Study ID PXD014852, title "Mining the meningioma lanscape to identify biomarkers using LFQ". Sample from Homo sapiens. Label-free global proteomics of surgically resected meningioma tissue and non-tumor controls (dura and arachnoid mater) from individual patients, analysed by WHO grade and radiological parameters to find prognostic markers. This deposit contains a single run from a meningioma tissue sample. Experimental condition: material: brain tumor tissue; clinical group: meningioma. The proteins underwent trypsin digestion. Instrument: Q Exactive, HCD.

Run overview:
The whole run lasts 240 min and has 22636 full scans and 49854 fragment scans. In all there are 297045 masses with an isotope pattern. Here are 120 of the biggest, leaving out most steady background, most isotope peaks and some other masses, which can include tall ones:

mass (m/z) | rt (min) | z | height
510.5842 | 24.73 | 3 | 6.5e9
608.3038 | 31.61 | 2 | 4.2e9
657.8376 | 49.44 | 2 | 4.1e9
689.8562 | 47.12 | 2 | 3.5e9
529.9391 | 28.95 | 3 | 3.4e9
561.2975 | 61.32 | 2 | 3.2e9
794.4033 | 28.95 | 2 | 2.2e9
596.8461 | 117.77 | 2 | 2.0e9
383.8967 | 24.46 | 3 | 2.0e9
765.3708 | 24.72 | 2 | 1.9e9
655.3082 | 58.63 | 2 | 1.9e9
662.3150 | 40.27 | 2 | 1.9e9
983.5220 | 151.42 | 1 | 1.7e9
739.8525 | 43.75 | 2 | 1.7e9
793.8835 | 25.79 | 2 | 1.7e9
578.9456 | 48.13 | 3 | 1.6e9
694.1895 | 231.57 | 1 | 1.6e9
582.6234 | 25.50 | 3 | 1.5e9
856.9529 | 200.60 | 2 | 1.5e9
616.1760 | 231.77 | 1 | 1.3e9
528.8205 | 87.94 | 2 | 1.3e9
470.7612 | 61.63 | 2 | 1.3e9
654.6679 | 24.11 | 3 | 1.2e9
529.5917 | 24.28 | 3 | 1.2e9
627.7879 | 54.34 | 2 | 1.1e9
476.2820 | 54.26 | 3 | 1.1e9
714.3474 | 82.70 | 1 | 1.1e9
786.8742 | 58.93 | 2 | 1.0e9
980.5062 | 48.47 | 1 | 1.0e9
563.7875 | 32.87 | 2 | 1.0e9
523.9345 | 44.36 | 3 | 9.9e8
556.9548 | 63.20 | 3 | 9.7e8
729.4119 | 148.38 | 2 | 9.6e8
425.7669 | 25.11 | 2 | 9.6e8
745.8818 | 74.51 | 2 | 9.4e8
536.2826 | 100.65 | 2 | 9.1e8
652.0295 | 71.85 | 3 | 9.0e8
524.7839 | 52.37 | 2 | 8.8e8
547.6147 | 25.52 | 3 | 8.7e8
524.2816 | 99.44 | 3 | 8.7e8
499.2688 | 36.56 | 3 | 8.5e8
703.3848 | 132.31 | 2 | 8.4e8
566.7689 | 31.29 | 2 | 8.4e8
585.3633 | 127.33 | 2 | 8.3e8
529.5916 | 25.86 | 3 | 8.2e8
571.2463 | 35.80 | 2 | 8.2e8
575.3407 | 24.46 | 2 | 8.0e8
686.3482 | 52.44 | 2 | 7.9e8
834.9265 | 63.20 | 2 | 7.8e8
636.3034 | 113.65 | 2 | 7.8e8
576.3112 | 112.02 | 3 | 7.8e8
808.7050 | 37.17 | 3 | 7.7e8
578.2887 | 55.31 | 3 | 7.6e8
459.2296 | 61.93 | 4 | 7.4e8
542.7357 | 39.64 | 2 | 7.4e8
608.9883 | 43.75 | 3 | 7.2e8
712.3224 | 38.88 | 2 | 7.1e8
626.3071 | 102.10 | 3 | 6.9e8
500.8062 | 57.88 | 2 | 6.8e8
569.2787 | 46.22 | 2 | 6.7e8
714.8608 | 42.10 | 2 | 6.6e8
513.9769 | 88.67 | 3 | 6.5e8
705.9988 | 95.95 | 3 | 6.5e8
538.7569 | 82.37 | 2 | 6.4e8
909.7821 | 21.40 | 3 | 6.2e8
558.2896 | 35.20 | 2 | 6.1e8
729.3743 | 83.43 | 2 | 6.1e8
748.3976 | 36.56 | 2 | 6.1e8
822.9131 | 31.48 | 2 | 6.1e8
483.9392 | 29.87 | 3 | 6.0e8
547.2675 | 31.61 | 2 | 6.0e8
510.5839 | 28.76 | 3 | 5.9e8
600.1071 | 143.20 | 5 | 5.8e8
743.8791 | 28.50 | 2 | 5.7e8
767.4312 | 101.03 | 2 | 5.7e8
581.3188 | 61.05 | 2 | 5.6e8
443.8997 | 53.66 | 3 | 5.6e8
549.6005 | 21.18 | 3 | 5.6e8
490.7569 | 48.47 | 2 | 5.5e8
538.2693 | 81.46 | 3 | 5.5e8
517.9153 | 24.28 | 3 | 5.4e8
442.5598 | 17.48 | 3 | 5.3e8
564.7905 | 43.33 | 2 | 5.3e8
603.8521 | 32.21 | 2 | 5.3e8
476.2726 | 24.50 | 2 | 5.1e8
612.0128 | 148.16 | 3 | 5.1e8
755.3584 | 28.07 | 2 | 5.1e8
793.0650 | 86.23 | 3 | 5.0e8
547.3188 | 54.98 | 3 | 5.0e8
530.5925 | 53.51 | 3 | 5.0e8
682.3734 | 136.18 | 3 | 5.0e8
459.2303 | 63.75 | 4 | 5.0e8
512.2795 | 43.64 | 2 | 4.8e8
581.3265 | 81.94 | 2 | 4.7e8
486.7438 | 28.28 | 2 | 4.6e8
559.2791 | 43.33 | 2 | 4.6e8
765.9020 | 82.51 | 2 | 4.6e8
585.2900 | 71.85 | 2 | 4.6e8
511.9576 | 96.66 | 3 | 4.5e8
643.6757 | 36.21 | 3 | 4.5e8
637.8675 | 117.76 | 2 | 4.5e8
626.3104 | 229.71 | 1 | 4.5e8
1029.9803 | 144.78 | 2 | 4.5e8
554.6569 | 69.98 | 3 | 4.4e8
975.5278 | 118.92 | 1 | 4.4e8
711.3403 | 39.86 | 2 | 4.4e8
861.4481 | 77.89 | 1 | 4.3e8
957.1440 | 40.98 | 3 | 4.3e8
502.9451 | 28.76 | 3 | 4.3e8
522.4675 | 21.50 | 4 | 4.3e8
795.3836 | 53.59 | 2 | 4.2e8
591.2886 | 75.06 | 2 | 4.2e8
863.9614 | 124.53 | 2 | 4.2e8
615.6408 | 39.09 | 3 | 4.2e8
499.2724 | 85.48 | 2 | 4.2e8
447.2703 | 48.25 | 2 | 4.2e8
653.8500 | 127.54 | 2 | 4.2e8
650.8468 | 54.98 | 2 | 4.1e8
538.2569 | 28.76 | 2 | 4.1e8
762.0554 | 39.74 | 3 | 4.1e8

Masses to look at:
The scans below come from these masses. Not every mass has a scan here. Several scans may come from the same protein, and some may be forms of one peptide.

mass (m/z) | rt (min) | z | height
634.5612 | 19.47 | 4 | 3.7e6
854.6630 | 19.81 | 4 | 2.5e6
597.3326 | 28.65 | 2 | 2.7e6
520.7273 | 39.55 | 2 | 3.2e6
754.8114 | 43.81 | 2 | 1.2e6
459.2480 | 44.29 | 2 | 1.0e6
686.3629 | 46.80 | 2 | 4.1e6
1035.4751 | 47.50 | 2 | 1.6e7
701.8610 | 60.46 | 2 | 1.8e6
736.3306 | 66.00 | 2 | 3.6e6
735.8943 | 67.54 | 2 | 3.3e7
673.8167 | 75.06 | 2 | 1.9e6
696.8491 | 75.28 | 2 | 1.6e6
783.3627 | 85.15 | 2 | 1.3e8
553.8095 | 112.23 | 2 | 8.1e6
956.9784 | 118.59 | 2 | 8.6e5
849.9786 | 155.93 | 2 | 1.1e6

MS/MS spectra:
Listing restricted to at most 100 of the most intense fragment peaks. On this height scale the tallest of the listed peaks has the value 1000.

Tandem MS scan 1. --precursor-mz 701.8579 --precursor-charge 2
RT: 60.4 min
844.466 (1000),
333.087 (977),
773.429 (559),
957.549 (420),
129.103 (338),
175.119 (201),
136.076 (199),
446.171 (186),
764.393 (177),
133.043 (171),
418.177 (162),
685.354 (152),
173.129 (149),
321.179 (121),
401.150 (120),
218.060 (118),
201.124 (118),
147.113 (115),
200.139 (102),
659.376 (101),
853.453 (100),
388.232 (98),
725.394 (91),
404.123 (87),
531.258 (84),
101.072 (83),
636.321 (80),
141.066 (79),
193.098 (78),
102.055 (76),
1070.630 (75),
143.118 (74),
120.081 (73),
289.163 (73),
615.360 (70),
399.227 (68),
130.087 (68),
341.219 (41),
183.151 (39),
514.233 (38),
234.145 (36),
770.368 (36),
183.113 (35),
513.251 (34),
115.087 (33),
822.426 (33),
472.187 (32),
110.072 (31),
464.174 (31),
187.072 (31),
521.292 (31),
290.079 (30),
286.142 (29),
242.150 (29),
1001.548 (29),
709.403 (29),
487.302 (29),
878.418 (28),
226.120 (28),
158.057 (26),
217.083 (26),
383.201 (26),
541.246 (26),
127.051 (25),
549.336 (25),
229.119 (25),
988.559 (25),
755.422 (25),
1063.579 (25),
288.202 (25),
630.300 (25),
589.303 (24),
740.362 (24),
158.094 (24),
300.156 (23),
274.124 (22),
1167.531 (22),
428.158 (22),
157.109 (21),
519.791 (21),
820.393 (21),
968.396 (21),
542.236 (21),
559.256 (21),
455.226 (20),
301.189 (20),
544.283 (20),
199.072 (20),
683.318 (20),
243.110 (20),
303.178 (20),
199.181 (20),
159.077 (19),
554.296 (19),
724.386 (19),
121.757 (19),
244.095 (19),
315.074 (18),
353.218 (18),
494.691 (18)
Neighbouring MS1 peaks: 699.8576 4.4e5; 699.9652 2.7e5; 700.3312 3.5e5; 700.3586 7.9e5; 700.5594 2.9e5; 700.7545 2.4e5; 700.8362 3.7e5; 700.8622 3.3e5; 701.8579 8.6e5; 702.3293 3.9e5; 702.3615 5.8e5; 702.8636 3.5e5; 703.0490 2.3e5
Likeliest peptide: C[+57.0215]GDLLAASQVVNR [secure]
Protein: Nuclear pore complex protein Nup93 (NUP93, Q8N1F7)
Matched peaks:
| m/z | ion |
|---|---|
| 175.119 | y1 |
| 289.163 | y2 |
| 388.232 | y3 |
| 487.302 | y4 |
| 615.360 | y5 |
| 773.429 | y7 |
| 844.466 | y8 |
| 957.549 | y9 |
| 1070.630 | y10 |
| 218.060 | b2 |
| 333.087 | b3 |
| 446.171 | b4 |
| 559.256 | b5 |
| 157.109 | y1-H2O |
| 158.094 | y1-NH3 |
| 755.422 | y7-H2O |
| 315.074 | b3-H2O |
| 428.158 | b4-H2O |
| 541.246 | b5-H2O |
| 683.318 | b7-H2O |
| 133.043 | a1 |
| 418.177 | a4 |
| 531.258 | a5 |
| 141.066 | internal AS-H2O |
| 159.077 | internal AS |
| 201.124 | internal DL-CO |
| 229.119 | internal DL |
| 286.142 | internal GDL |
| 399.227 | internal GDLL |
| 101.072 | immonium Q |

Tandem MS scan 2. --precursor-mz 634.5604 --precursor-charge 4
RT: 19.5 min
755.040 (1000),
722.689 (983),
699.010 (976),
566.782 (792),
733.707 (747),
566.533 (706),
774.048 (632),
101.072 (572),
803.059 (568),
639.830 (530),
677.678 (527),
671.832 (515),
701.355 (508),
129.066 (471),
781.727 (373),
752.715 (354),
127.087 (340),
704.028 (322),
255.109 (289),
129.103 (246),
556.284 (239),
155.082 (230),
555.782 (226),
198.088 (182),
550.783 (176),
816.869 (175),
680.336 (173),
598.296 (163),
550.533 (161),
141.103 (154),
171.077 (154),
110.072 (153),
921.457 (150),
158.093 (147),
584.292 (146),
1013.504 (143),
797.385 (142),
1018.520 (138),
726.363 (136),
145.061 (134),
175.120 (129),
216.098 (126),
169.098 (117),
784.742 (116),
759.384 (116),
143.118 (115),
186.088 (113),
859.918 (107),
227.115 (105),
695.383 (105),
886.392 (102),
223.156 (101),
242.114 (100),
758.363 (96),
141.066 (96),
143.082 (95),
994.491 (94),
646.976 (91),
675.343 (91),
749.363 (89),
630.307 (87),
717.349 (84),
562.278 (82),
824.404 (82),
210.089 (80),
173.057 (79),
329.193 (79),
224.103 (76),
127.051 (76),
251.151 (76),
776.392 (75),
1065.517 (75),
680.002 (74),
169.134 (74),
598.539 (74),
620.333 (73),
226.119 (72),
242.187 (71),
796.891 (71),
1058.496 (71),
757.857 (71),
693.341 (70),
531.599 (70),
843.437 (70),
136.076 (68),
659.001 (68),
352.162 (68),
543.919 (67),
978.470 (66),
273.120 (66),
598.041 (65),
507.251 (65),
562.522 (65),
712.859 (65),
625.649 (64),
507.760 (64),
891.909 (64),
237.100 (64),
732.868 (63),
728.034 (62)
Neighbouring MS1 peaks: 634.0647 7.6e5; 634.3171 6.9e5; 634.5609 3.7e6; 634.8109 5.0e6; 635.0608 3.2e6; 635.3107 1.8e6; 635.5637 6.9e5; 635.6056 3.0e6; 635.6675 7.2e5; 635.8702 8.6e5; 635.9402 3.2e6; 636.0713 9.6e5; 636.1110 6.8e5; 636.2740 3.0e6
Likeliest peptide: GASGPAGVRGPNGDAGRP[+15.9949]GEP[+15.9949]GLM[+15.9949]GPR [uncertain] or GASGPAGVRGPNGDAGRP[+15.9949]GEP[+15.9949]GLMGP[+15.9949]R [outside chance]
The fragments leave the site open.
Protein: Collagen alpha-2(I) chain (COL1A2, P08123), if the peptide is right
Matched peaks (first sequence):
| m/z | ion |
|---|---|
| 175.120 | y1 |
| 329.193 | y3 |
| 759.384 | y7 |
| 1058.496 | y10 |
| 671.832 | y13^2 |
| 757.857 | y15^2 |
| 891.909 | y18^2 |
| 646.976 | y19^3 |
| 680.002 | y20^3 |
| 699.010 | y21^3 |
| 722.689 | y22^3 |
| 755.040 | y23^3 |
| 774.048 | y24^3 |
| 803.059 | y25^3 |
| 129.066 | b2 |
| 216.098 | b3 |
| 273.120 | b4 |
| 824.404 | b19^2 |
| 158.093 | y1-NH3 |
| 695.383 | y7-CH4SO |
| 994.491 | y10-CH4SO |
| 639.830 | y13-CH4SO^2 |
| 859.918 | y18-CH4SO^2 |
| 198.088 | b3-H2O |
| 255.109 | b4-H2O |
| 352.162 | b5-H2O |
| 101.072 | a2 |
| 630.307 | precursor-NH3^4 |
| 224.103 | internal SGP-H2O |
| 226.119 | internal GPA |
| 242.114 | internal SGP |
| 680.336 | y20^3 iso1 |
| 758.363 | y15^2 iso1 |

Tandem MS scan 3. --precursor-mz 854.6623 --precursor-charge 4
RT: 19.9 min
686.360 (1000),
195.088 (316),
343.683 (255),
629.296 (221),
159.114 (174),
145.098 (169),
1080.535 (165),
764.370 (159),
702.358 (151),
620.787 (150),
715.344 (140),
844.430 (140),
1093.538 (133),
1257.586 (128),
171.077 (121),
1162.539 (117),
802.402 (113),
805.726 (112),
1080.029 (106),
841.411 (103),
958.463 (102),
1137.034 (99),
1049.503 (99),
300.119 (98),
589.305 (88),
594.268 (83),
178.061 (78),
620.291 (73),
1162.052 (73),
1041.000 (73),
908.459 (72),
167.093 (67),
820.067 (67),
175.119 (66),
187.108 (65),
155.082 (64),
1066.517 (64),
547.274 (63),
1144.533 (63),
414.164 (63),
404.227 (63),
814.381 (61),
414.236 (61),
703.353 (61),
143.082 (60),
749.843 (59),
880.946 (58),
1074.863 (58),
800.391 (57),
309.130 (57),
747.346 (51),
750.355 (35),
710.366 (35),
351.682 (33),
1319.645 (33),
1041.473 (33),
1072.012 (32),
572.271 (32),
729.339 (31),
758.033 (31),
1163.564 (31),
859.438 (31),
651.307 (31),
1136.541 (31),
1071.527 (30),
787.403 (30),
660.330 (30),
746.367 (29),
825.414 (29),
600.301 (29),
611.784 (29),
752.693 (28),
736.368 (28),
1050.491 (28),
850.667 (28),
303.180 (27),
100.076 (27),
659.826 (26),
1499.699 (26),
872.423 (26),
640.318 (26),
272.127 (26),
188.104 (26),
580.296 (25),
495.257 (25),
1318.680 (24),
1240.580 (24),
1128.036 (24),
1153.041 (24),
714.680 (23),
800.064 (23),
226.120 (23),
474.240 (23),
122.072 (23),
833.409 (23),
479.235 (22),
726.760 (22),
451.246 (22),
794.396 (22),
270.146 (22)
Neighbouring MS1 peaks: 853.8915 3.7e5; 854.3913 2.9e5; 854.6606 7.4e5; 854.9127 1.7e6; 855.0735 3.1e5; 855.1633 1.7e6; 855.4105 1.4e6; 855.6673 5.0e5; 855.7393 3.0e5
Likeliest peptide: unassigned

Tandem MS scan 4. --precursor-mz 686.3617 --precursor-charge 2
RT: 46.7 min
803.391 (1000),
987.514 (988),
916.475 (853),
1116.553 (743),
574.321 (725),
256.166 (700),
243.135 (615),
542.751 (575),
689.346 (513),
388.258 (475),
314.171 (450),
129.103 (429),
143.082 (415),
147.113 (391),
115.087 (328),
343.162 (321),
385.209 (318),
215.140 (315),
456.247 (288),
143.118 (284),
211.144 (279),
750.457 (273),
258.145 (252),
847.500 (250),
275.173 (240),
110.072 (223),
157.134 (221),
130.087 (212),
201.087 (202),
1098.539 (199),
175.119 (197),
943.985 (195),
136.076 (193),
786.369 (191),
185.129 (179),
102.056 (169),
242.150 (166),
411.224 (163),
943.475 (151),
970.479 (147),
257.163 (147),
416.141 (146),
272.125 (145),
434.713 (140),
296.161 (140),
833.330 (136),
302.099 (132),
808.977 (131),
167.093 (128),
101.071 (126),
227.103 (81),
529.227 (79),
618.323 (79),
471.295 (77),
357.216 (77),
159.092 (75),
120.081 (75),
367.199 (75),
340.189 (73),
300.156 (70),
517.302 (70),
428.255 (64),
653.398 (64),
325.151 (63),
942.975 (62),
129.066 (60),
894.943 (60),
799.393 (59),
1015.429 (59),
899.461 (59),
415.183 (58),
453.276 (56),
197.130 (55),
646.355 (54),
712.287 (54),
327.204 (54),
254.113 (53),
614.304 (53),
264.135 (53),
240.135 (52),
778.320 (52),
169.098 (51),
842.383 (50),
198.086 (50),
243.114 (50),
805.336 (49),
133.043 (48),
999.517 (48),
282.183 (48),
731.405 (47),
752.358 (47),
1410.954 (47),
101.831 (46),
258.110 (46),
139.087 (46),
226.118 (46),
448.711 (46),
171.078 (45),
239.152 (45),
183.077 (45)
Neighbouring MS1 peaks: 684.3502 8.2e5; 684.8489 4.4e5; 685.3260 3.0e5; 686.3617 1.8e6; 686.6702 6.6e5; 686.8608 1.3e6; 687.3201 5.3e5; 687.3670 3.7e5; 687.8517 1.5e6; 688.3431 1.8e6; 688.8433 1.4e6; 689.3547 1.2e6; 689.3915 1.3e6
Likeliest peptide: AAIEALNDGELQK [secure]
Protein: Putative protein FAM10A4 (ST13P4, Q8IZP2) (or a close relative)
Matched peaks:
| m/z | ion |
|---|---|
| 147.113 | y1 |
| 275.173 | y2 |
| 388.258 | y3 |
| 517.302 | y4 |
| 574.321 | y5 |
| 689.346 | y6 |
| 803.391 | y7 |
| 916.475 | y8 |
| 987.514 | y9 |
| 1116.553 | y10 |
| 143.082 | b2 |
| 256.166 | b3 |
| 385.209 | b4 |
| 456.247 | b5 |
| 129.103 | y1-H2O |
| 130.087 | y1-NH3 |
| 257.163 | y2-H2O |
| 258.145 | y2-NH3 |
| 786.369 | y7-NH3 |
| 970.479 | y9-NH3 |
| 1098.539 | y10-H2O |
| 367.199 | b4-H2O |
| 115.087 | a2 |
| 357.216 | a4 |
| 428.255 | a5 |
| 157.134 | internal AI-CO |
| 183.077 | internal EA-H2O |
| 185.129 | internal AI |
| 201.087 | internal EA |
| 215.140 | internal IE-CO |
| 242.150 | internal LQ |
| 243.135 | internal IE |
| 296.161 | internal AIE-H2O |
| 300.156 | internal GEL |
| 302.099 | internal DGE |
| 314.171 | internal AIE |
| 343.162 | internal LND |
| 415.183 | internal DGEL |
| 416.141 | internal NDGE |
| 101.071 | immonium Q |
| 102.056 | immonium E |

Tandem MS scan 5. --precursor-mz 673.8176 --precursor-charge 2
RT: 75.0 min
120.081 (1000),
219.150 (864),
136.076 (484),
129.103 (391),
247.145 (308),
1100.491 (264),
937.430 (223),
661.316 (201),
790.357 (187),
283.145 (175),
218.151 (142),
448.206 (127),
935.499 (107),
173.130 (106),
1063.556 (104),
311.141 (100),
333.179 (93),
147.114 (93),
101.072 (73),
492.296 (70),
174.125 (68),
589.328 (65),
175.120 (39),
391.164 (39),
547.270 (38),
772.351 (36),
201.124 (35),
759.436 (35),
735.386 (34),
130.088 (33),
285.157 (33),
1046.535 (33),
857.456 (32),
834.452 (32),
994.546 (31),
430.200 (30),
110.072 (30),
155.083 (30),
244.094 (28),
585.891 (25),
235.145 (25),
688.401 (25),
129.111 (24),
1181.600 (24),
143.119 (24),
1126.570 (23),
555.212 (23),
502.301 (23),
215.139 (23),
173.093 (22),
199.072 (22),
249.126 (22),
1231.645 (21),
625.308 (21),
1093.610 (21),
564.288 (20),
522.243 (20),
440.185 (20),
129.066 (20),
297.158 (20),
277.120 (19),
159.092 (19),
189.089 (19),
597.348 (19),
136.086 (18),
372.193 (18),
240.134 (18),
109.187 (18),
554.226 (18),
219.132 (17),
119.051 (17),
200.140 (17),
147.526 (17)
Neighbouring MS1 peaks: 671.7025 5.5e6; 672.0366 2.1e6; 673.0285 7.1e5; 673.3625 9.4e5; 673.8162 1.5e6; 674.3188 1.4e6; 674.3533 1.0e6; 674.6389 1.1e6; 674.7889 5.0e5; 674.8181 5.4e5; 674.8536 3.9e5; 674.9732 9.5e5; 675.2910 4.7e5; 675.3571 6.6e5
Likeliest peptide: FVYFENVDDAK [secure]
Protein: Transformer-2 protein homolog beta (TRA2B, P62995)
Matched peaks:
| m/z | ion |
|---|---|
| 147.114 | y1 |
| 218.151 | y2 |
| 333.179 | y3 |
| 448.206 | y4 |
| 547.270 | y5 |
| 661.316 | y6 |
| 790.357 | y7 |
| 937.430 | y8 |
| 1100.491 | y9 |
| 247.145 | b2 |
| 129.103 | y1-H2O |
| 130.088 | y1-NH3 |
| 200.140 | y2-H2O |
| 201.124 | y2-NH3 |
| 430.200 | y4-H2O |
| 772.351 | y7-H2O |
| 219.150 | a2 |
| 244.094 | internal EN |
| 249.126 | internal FE-CO |
| 277.120 | internal FE |
| 283.145 | internal YF-CO |
| 311.141 | internal YF |
| 391.164 | internal FEN |
| 440.185 | internal YFE |
| 554.226 | internal YFEN |
| 120.081 | immonium F |
| 136.076 | immonium Y |

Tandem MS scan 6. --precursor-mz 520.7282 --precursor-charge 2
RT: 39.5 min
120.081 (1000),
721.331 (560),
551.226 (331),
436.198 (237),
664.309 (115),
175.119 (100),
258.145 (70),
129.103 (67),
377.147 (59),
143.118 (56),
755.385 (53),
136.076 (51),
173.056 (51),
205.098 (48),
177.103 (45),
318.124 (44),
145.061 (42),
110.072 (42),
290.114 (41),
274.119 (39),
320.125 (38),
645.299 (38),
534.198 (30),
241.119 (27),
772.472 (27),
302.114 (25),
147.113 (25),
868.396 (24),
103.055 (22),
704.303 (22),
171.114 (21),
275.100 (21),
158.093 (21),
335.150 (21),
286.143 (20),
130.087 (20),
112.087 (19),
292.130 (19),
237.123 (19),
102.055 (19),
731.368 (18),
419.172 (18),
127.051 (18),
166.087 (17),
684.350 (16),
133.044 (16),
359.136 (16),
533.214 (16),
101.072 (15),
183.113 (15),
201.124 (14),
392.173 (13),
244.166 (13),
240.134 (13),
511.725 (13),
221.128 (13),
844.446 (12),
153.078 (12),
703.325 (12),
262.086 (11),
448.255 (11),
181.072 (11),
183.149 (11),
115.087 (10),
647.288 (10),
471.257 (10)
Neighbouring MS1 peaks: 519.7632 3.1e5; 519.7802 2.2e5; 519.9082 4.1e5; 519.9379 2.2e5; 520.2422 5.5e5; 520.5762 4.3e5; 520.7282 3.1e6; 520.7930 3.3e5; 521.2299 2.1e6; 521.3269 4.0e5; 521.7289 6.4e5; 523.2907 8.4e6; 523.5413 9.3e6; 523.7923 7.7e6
Likeliest peptide: DGFGIDTC[+57.0215]R [secure]
Protein: Calpain small subunit 1 (CAPNS1, P04632)
Matched peaks:
| m/z | ion |
|---|---|
| 175.119 | y1 |
| 335.150 | y2 |
| 436.198 | y3 |
| 551.226 | y4 |
| 664.309 | y5 |
| 721.331 | y6 |
| 868.396 | y7 |
| 173.056 | b2 |
| 320.125 | b3 |
| 377.147 | b4 |
| 158.093 | y1-NH3 |
| 318.124 | y2-NH3 |
| 419.172 | y3-NH3 |
| 533.214 | y4-H2O |
| 534.198 | y4-NH3 |
| 647.288 | y5-NH3 |
| 703.325 | y6-H2O |
| 704.303 | y6-NH3 |
| 302.114 | b3-H2O |
| 359.136 | b4-H2O |
| 145.061 | a2 |
| 292.130 | a3 |
| 511.725 | precursor-H2O^2 |
| 143.118 | internal GI-CO |
| 171.114 | internal GI |
| 177.103 | internal GF-CO |
| 205.098 | internal GF |
| 262.086 | internal TC[+57.0215] |
| 286.143 | internal GID |
| 112.087 | immonium R-NH3 |
| 120.081 | immonium F |
| 133.044 | immonium C(cam) |

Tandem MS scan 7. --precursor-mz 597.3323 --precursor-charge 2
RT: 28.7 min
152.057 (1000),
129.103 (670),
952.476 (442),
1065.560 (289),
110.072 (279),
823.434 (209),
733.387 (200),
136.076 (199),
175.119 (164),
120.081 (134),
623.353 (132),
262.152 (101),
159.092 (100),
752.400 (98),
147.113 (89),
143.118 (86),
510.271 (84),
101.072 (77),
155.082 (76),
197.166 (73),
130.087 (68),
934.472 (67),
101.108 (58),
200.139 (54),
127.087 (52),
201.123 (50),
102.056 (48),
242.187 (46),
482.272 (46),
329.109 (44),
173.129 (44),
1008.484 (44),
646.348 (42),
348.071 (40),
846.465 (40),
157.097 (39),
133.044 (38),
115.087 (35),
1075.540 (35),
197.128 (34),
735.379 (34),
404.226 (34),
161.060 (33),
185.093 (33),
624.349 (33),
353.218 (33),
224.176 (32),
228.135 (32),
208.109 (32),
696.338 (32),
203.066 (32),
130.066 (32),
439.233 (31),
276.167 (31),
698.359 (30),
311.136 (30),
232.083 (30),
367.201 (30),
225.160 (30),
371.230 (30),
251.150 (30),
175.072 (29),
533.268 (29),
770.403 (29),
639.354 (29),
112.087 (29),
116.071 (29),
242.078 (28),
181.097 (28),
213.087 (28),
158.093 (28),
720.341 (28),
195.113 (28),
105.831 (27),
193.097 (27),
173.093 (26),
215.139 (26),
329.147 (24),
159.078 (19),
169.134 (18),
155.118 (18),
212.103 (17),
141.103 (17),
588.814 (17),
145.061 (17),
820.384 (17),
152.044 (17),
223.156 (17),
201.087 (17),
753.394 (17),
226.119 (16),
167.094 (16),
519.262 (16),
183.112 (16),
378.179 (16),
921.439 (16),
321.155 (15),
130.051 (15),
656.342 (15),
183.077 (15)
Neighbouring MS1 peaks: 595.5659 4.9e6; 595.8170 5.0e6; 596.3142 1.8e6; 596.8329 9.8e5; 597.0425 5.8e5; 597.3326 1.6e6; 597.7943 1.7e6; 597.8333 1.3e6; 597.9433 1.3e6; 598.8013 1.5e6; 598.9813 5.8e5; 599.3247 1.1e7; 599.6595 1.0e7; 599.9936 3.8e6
Likeliest peptide: KLEAEIATYR [secure]
Protein: Keratin, type I cytoskeletal 18 (KRT18, P05783) (or a close relative)
Matched peaks:
| m/z | ion |
|---|---|
| 175.119 | y1 |
| 439.233 | y3 |
| 510.271 | y4 |
| 623.353 | y5 |
| 752.400 | y6 |
| 823.434 | y7 |
| 952.476 | y8 |
| 1065.560 | y9 |
| 242.187 | b2 |
| 371.230 | b3 |
| 158.093 | y1-NH3 |
| 321.155 | y2-NH3 |
| 934.472 | y8-H2O |
| 224.176 | b2-H2O |
| 225.160 | b2-NH3 |
| 353.218 | b3-H2O |
| 101.108 | a1 |
| 588.814 | precursor-NH3^2 |
| 102.056 | immonium E |
| 112.087 | immonium R-NH3 |
| 136.076 | immonium Y |

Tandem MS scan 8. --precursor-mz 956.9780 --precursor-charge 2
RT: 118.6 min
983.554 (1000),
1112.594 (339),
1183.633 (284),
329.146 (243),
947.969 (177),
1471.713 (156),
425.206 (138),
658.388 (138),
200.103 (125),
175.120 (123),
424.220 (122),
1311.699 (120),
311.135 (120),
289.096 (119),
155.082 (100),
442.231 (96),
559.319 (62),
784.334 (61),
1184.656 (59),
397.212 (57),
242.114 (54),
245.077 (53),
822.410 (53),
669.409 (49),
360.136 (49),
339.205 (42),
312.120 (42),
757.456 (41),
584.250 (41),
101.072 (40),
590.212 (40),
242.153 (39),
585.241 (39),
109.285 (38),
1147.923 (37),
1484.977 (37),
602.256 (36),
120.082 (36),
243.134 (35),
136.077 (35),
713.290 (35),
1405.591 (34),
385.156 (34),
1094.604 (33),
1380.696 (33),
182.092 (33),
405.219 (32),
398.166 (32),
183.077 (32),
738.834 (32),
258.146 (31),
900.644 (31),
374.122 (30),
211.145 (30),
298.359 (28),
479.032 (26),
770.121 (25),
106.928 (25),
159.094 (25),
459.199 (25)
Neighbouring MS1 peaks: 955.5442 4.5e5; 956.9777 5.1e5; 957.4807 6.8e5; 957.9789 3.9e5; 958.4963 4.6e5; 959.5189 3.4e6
Likeliest peptide: QAELC[+57.0215]QAEPEVVAELAR [secure]
Protein: Protein Wnt-6 (WNT6, Q9Y6F9)
Matched peaks:
| m/z | ion |
|---|---|
| 175.120 | y1 |
| 559.319 | y5 |
| 658.388 | y6 |
| 757.456 | y7 |
| 983.554 | y9 |
| 1112.594 | y10 |
| 1183.633 | y11 |
| 1311.699 | y12 |
| 1471.713 | y13 |
| 200.103 | b2 |
| 329.146 | b3 |
| 442.231 | b4 |
| 602.256 | b5 |
| 182.092 | b2-H2O |
| 183.077 | b2-NH3 |
| 311.135 | b3-H2O |
| 312.120 | b3-NH3 |
| 424.220 | b4-H2O |
| 425.206 | b4-NH3 |
| 584.250 | b5-H2O |
| 585.241 | b5-NH3 |
| 713.290 | b6-NH3 |
| 784.334 | b7-NH3 |
| 101.072 | a1 |
| 947.969 | precursor-H2O^2 |
| 243.134 | internal EL |
| 289.096 | internal C[+57.0215]Q |
| 360.136 | internal C[+57.0215]QA |

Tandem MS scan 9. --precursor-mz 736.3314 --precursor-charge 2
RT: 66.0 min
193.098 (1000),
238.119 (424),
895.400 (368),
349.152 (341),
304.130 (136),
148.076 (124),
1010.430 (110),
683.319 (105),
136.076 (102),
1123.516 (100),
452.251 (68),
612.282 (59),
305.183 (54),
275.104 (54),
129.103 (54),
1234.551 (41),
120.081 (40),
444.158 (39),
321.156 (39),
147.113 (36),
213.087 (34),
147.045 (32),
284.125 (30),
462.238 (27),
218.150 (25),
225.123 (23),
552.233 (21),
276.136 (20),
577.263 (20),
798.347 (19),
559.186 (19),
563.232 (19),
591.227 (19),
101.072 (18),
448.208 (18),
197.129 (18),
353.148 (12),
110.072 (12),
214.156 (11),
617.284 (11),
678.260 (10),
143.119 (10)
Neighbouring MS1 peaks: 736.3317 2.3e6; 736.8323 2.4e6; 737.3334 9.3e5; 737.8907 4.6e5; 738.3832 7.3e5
Likeliest peptide: [+57.0215]-YQIDPDAC[+57.0215]FSAK [favoured]
Protein: Non-selective voltage-gated ion channel VDAC1 (VDAC1, P21796), if the peptide is right
Matched peaks:
| m/z | ion |
|---|---|
| 147.113 | y1 |
| 218.150 | y2 |
| 305.183 | y3 |
| 452.251 | y4 |
| 612.282 | y5 |
| 683.319 | y6 |
| 798.347 | y7 |
| 895.400 | y8 |
| 448.208 | y8^2 |
| 1010.430 | y9 |
| 1123.516 | y10 |
| 349.152 | b2 |
| 462.238 | b3 |
| 577.263 | b4 |
| 129.103 | y1-H2O |
| 1234.551 | y11-NH3 |
| 617.284 | y11-H2O^2 |
| 193.098 | a1 |
| 321.156 | a2 |
| 213.087 | internal DP |
| 284.125 | internal PDA |
| 444.158 | internal PDAC[+57.0215] |
| 591.227 | internal PDAC[+57.0215]F |
| 678.260 | internal PDAC[+57.0215]FS |
| 101.072 | immonium Q |
| 120.081 | immonium F |
| 136.076 | immonium Y |

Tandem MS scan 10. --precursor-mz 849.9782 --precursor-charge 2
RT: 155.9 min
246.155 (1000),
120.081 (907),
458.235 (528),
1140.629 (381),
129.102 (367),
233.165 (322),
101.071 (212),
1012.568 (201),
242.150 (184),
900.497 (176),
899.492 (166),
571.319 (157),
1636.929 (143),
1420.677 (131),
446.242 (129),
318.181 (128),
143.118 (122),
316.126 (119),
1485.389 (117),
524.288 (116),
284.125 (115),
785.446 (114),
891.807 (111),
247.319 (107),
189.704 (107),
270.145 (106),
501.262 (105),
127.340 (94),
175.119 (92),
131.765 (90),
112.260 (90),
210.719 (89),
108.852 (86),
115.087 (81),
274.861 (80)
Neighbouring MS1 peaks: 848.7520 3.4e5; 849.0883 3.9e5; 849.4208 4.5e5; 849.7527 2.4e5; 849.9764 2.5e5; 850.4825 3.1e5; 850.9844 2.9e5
Likeliest peptide: FLQGIQLNTILPDAR [secure]
Protein: Lysosome-associated membrane glycoprotein 1 (LAMP1, P11279)
Matched peaks:
| m/z | ion |
|---|---|
| 175.119 | y1 |
| 246.155 | y2 |
| 458.235 | y4 |
| 571.319 | y5 |
| 785.446 | y7 |
| 899.492 | y8 |
| 1012.568 | y9 |
| 1140.629 | y10 |
| 446.242 | b4 |
| 233.165 | a2 |
| 242.150 | internal LQ |
| 284.125 | internal PDA |
| 101.071 | immonium Q |
| 120.081 | immonium F |
| 900.497 | y8 iso1 |

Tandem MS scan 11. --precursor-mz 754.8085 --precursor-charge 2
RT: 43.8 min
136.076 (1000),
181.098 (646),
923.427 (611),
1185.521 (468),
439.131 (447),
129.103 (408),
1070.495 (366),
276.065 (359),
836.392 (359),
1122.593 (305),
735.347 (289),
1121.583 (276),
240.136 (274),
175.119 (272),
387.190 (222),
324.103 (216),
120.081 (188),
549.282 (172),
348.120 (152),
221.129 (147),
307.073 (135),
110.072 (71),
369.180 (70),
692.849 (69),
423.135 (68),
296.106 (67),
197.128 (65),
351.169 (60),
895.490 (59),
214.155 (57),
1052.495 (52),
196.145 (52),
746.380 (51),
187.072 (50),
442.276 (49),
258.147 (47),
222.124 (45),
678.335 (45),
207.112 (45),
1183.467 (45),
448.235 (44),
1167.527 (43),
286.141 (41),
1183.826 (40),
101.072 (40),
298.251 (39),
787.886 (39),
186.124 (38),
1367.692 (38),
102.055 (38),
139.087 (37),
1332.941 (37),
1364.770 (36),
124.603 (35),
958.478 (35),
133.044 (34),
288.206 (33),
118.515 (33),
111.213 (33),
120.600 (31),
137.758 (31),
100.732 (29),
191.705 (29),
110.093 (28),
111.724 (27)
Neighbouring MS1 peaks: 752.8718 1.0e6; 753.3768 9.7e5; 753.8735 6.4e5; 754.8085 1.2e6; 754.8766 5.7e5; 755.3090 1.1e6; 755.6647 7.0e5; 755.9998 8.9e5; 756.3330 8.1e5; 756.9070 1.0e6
Likeliest peptide: YC[+57.0215]DFSTGETC[+57.0215]IR [secure]
Protein: Collagen alpha-2(I) chain (COL1A2, P08123)
Matched peaks:
| m/z | ion |
|---|---|
| 175.119 | y1 |
| 288.206 | y2 |
| 448.235 | y3 |
| 549.282 | y4 |
| 735.347 | y6 |
| 836.392 | y7 |
| 923.427 | y8 |
| 1070.495 | y9 |
| 1185.521 | y10 |
| 324.103 | b2 |
| 439.131 | b3 |
| 1052.495 | y9-H2O |
| 296.106 | a2 |
| 187.072 | internal GE |
| 276.065 | internal C[+57.0215]D |
| 423.135 | internal C[+57.0215]DF |
| 102.055 | immonium E |
| 120.081 | immonium F |
| 133.044 | immonium C(cam) |
| 136.076 | immonium Y |

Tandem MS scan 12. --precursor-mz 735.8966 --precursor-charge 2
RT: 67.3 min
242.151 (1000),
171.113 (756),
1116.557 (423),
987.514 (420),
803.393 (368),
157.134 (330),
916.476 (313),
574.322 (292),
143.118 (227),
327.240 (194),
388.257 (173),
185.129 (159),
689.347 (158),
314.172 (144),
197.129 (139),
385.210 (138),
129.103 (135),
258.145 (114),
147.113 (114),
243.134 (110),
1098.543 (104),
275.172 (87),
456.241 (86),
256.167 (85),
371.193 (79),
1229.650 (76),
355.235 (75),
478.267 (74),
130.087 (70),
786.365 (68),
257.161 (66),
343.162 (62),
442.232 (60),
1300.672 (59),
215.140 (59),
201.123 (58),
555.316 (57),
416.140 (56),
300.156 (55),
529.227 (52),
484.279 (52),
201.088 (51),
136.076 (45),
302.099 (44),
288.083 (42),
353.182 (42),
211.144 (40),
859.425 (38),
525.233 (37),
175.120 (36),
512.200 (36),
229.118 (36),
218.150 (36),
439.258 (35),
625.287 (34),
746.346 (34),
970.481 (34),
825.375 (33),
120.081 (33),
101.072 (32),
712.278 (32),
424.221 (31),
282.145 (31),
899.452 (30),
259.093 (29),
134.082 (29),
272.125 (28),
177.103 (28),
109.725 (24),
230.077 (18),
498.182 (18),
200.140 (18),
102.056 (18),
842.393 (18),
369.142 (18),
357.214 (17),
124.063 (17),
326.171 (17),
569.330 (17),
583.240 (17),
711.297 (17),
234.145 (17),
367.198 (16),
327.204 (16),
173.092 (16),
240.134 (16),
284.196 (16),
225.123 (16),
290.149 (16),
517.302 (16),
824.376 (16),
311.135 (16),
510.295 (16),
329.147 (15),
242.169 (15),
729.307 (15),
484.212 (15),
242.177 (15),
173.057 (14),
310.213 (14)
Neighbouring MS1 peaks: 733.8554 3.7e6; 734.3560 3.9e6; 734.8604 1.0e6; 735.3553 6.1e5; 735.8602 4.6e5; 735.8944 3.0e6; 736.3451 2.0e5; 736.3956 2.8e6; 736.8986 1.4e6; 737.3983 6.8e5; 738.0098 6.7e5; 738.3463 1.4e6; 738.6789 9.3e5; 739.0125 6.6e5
Against scan 4, the neutral mass is about 99.07 Da heavier. The peaks in common include scan 4's y3, y4, y5, y6, y7, y8, y9 and y10. Shifted by that mass: that scan's b2 to 242.151 (b3 here), b3 to 355.235 (b4 here), b4 to 484.279 (b5 here), b5 to 555.316 (b6 here).
Likeliest peptide: VAAIEALNDGELQK [secure]
Protein: Putative protein FAM10A4 (ST13P4, Q8IZP2) (or a close relative)
Matched peaks:
| m/z | ion |
|---|---|
| 147.113 | y1 |
| 275.172 | y2 |
| 388.257 | y3 |
| 517.302 | y4 |
| 574.322 | y5 |
| 689.347 | y6 |
| 803.393 | y7 |
| 916.476 | y8 |
| 987.514 | y9 |
| 1116.557 | y10 |
| 1229.650 | y11 |
| 1300.672 | y12 |
| 171.113 | b2 |
| 242.151 | b3 |
| 355.235 | b4 |
| 484.279 | b5 |
| 555.316 | b6 |
| 129.103 | y1-H2O |
| 130.087 | y1-NH3 |
| 257.161 | y2-H2O |
| 258.145 | y2-NH3 |
| 786.365 | y7-NH3 |
| 899.452 | y8-NH3 |
| 970.481 | y9-NH3 |
| 1098.543 | y10-H2O |
| 143.118 | a2 |
| 327.240 | a4 |
| 157.134 | internal AI-CO |
| 173.057 | internal DG |
| 173.092 | internal EA-CO |
| 185.129 | internal AI |
| 201.088 | internal EA |
| 215.140 | internal IE-CO |
| 225.123 | internal IE-H2O |
| 230.077 | internal ND |
| 243.134 | internal IE |
| 256.167 | internal AAI |
| 282.145 | internal GEL-H2O |
| 300.156 | internal GEL |
| 302.099 | internal DGE |
| 314.172 | internal AIE |
| 343.162 | internal LND |
| 353.182 | internal ELQ-H2O |
| 371.193 | internal ELQ |
| 385.210 | internal AAIE |
| 416.140 | internal NDGE |
| 101.072 | immonium Q |
| 102.056 | immonium E |

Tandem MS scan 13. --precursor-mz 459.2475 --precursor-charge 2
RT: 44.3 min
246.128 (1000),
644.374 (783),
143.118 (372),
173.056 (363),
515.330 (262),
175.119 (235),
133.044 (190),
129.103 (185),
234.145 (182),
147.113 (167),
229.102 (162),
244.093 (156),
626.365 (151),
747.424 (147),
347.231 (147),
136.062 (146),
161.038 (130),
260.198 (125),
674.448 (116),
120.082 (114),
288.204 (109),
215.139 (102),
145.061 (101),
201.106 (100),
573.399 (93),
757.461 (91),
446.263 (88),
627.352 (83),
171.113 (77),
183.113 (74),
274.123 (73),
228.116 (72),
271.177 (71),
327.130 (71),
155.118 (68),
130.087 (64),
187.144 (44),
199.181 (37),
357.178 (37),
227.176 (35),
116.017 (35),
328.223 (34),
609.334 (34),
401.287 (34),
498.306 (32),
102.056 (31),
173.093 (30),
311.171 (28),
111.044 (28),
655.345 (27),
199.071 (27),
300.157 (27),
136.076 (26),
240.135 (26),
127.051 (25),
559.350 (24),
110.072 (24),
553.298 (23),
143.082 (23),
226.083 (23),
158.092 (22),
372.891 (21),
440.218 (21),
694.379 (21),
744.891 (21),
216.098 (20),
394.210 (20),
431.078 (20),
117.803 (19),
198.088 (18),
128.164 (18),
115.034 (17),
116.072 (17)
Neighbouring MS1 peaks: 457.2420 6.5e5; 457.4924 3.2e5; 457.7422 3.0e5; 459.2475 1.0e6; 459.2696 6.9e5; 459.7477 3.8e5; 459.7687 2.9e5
Likeliest peptide: C[+57.0215]IENILR [secure]
Protein: Inositol-3-phosphate synthase 1 (ISYNA1, Q9NPH2)
Matched peaks:
| m/z | ion |
|---|---|
| 175.119 | y1 |
| 288.204 | y2 |
| 401.287 | y3 |
| 515.330 | y4 |
| 644.374 | y5 |
| 757.461 | y6 |
| 274.123 | b2 |
| 158.092 | y1-NH3 |
| 271.177 | y2-NH3 |
| 498.306 | y4-NH3 |
| 626.365 | y5-H2O |
| 627.352 | y5-NH3 |
| 133.044 | a1 |
| 246.128 | a2 |
| 199.181 | internal IL-CO |
| 216.098 | internal EN-CO |
| 226.083 | internal EN-H2O |
| 227.176 | internal IL |
| 244.093 | internal EN |
| 357.178 | internal IEN |
| 102.056 | immonium E |

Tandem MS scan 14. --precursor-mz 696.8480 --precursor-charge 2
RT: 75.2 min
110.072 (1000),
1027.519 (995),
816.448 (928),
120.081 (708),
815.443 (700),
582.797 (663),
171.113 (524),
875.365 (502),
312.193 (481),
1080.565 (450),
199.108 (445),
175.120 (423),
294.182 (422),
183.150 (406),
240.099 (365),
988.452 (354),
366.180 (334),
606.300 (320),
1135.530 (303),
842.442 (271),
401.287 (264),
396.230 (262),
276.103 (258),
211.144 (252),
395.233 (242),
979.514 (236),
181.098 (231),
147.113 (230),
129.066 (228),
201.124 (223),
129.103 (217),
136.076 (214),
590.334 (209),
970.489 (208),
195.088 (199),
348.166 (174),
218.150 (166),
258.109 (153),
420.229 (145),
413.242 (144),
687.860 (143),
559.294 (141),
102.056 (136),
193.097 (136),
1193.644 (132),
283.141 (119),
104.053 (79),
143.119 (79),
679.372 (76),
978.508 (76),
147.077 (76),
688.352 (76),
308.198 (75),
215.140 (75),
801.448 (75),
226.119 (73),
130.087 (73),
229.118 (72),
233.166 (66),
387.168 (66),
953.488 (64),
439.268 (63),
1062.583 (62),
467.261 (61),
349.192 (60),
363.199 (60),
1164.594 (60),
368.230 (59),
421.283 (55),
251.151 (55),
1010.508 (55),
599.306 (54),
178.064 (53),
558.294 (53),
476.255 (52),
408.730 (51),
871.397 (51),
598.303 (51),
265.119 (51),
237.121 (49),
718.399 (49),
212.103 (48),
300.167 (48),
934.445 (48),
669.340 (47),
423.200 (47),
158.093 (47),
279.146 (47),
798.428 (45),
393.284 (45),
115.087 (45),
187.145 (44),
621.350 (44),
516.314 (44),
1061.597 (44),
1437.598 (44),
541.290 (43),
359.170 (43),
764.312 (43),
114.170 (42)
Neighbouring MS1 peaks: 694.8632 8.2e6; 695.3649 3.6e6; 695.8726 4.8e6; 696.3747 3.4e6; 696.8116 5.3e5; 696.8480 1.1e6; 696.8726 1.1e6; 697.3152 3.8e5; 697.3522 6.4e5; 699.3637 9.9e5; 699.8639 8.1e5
Likeliest peptide: DIHGQYYDLLR [secure]
Protein: Serine/threonine-protein phosphatase PP1-alpha catalytic subunit (PPP1CA, P62136) (or a close relative)
Matched peaks:
| m/z | ion |
|---|---|
| 175.120 | y1 |
| 401.287 | y3 |
| 516.314 | y4 |
| 679.372 | y5 |
| 842.442 | y6 |
| 970.489 | y7 |
| 1027.519 | y8 |
| 1164.594 | y9 |
| 582.797 | y9^2 |
| 229.118 | b2 |
| 366.180 | b3 |
| 423.200 | b4 |
| 158.093 | y1-NH3 |
| 953.488 | y7-NH3 |
| 1010.508 | y8-NH3 |
| 348.166 | b3-H2O |
| 201.124 | a2 |
| 110.072 | immonium H |
| 136.076 | immonium Y |

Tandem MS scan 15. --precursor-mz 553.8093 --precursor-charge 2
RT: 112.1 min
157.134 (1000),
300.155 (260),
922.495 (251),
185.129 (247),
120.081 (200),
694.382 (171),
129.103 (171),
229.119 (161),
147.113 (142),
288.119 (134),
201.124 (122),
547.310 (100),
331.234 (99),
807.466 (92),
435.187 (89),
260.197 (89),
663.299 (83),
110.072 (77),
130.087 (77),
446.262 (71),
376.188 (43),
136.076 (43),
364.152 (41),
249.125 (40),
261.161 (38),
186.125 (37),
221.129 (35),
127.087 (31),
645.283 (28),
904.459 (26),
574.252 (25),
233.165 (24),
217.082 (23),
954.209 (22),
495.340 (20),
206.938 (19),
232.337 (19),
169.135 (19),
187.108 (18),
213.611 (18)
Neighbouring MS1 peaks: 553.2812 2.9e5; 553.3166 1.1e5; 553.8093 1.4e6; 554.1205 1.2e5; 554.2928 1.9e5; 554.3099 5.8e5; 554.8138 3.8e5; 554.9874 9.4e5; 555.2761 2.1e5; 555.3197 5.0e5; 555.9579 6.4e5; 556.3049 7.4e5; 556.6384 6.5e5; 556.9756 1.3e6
Likeliest peptide: AIDLFTDAIK [secure]
Protein: Putative protein FAM10A4 (ST13P4, Q8IZP2) (or a close relative)
Matched peaks:
| m/z | ion |
|---|---|
| 147.113 | y1 |
| 260.197 | y2 |
| 331.234 | y3 |
| 446.262 | y4 |
| 547.310 | y5 |
| 694.382 | y6 |
| 807.466 | y7 |
| 922.495 | y8 |
| 185.129 | b2 |
| 300.155 | b3 |
| 129.103 | y1-H2O |
| 130.087 | y1-NH3 |
| 157.134 | a2 |
| 201.124 | internal ID-CO |
| 217.082 | internal TD |
| 221.129 | internal FT-CO |
| 229.119 | internal ID |
| 233.165 | internal LF-CO |
| 249.125 | internal FT |
| 261.161 | internal LF |
| 288.119 | internal TDA |
| 364.152 | internal FTD |
| 376.188 | internal DLF |
| 435.187 | internal FTDA |
| 120.081 | immonium F |

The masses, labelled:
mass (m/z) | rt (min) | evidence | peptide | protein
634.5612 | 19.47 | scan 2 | GASGPAGVRGPNGDAGRP[+15.9949]GEP[+15.9949]GLM[+15.9949]GPR (uncertain) | COL1A2, if the peptide is right
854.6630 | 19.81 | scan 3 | unknown | -
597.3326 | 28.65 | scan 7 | KLEAEIATYR | KRT18 (or a close relative)
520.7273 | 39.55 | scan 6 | DGFGIDTC[+57.0215]R | CAPNS1
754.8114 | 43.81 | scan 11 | YC[+57.0215]DFSTGETC[+57.0215]IR | COL1A2
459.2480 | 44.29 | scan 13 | C[+57.0215]IENILR | ISYNA1
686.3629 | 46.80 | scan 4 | AAIEALNDGELQK | ST13P4 (or a close relative)
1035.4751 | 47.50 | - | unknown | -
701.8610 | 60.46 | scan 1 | C[+57.0215]GDLLAASQVVNR | NUP93
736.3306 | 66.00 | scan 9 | [+57.0215]-YQIDPDAC[+57.0215]FSAK (uncertain) | VDAC1, if the peptide is right
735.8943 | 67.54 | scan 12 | VAAIEALNDGELQK | ST13P4 (or a close relative)
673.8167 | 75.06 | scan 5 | FVYFENVDDAK | TRA2B
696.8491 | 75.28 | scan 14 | DIHGQYYDLLR | PPP1CA (or a close relative)
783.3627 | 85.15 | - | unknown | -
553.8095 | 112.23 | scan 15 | AIDLFTDAIK | ST13P4 (or a close relative)
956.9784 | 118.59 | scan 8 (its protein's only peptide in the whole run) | QAELC[+57.0215]QAEPEVVAELAR | WNT6 (rests on one peptide)
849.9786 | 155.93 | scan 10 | FLQGIQLNTILPDAR | LAMP1

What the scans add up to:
- Scans 4, 12 and 15: 3 peptides of Putative protein FAM10A4 (ST13P4, Q8IZP2). These scans cover residues 115-138 of its 240 residues. Each could also come from a close relative.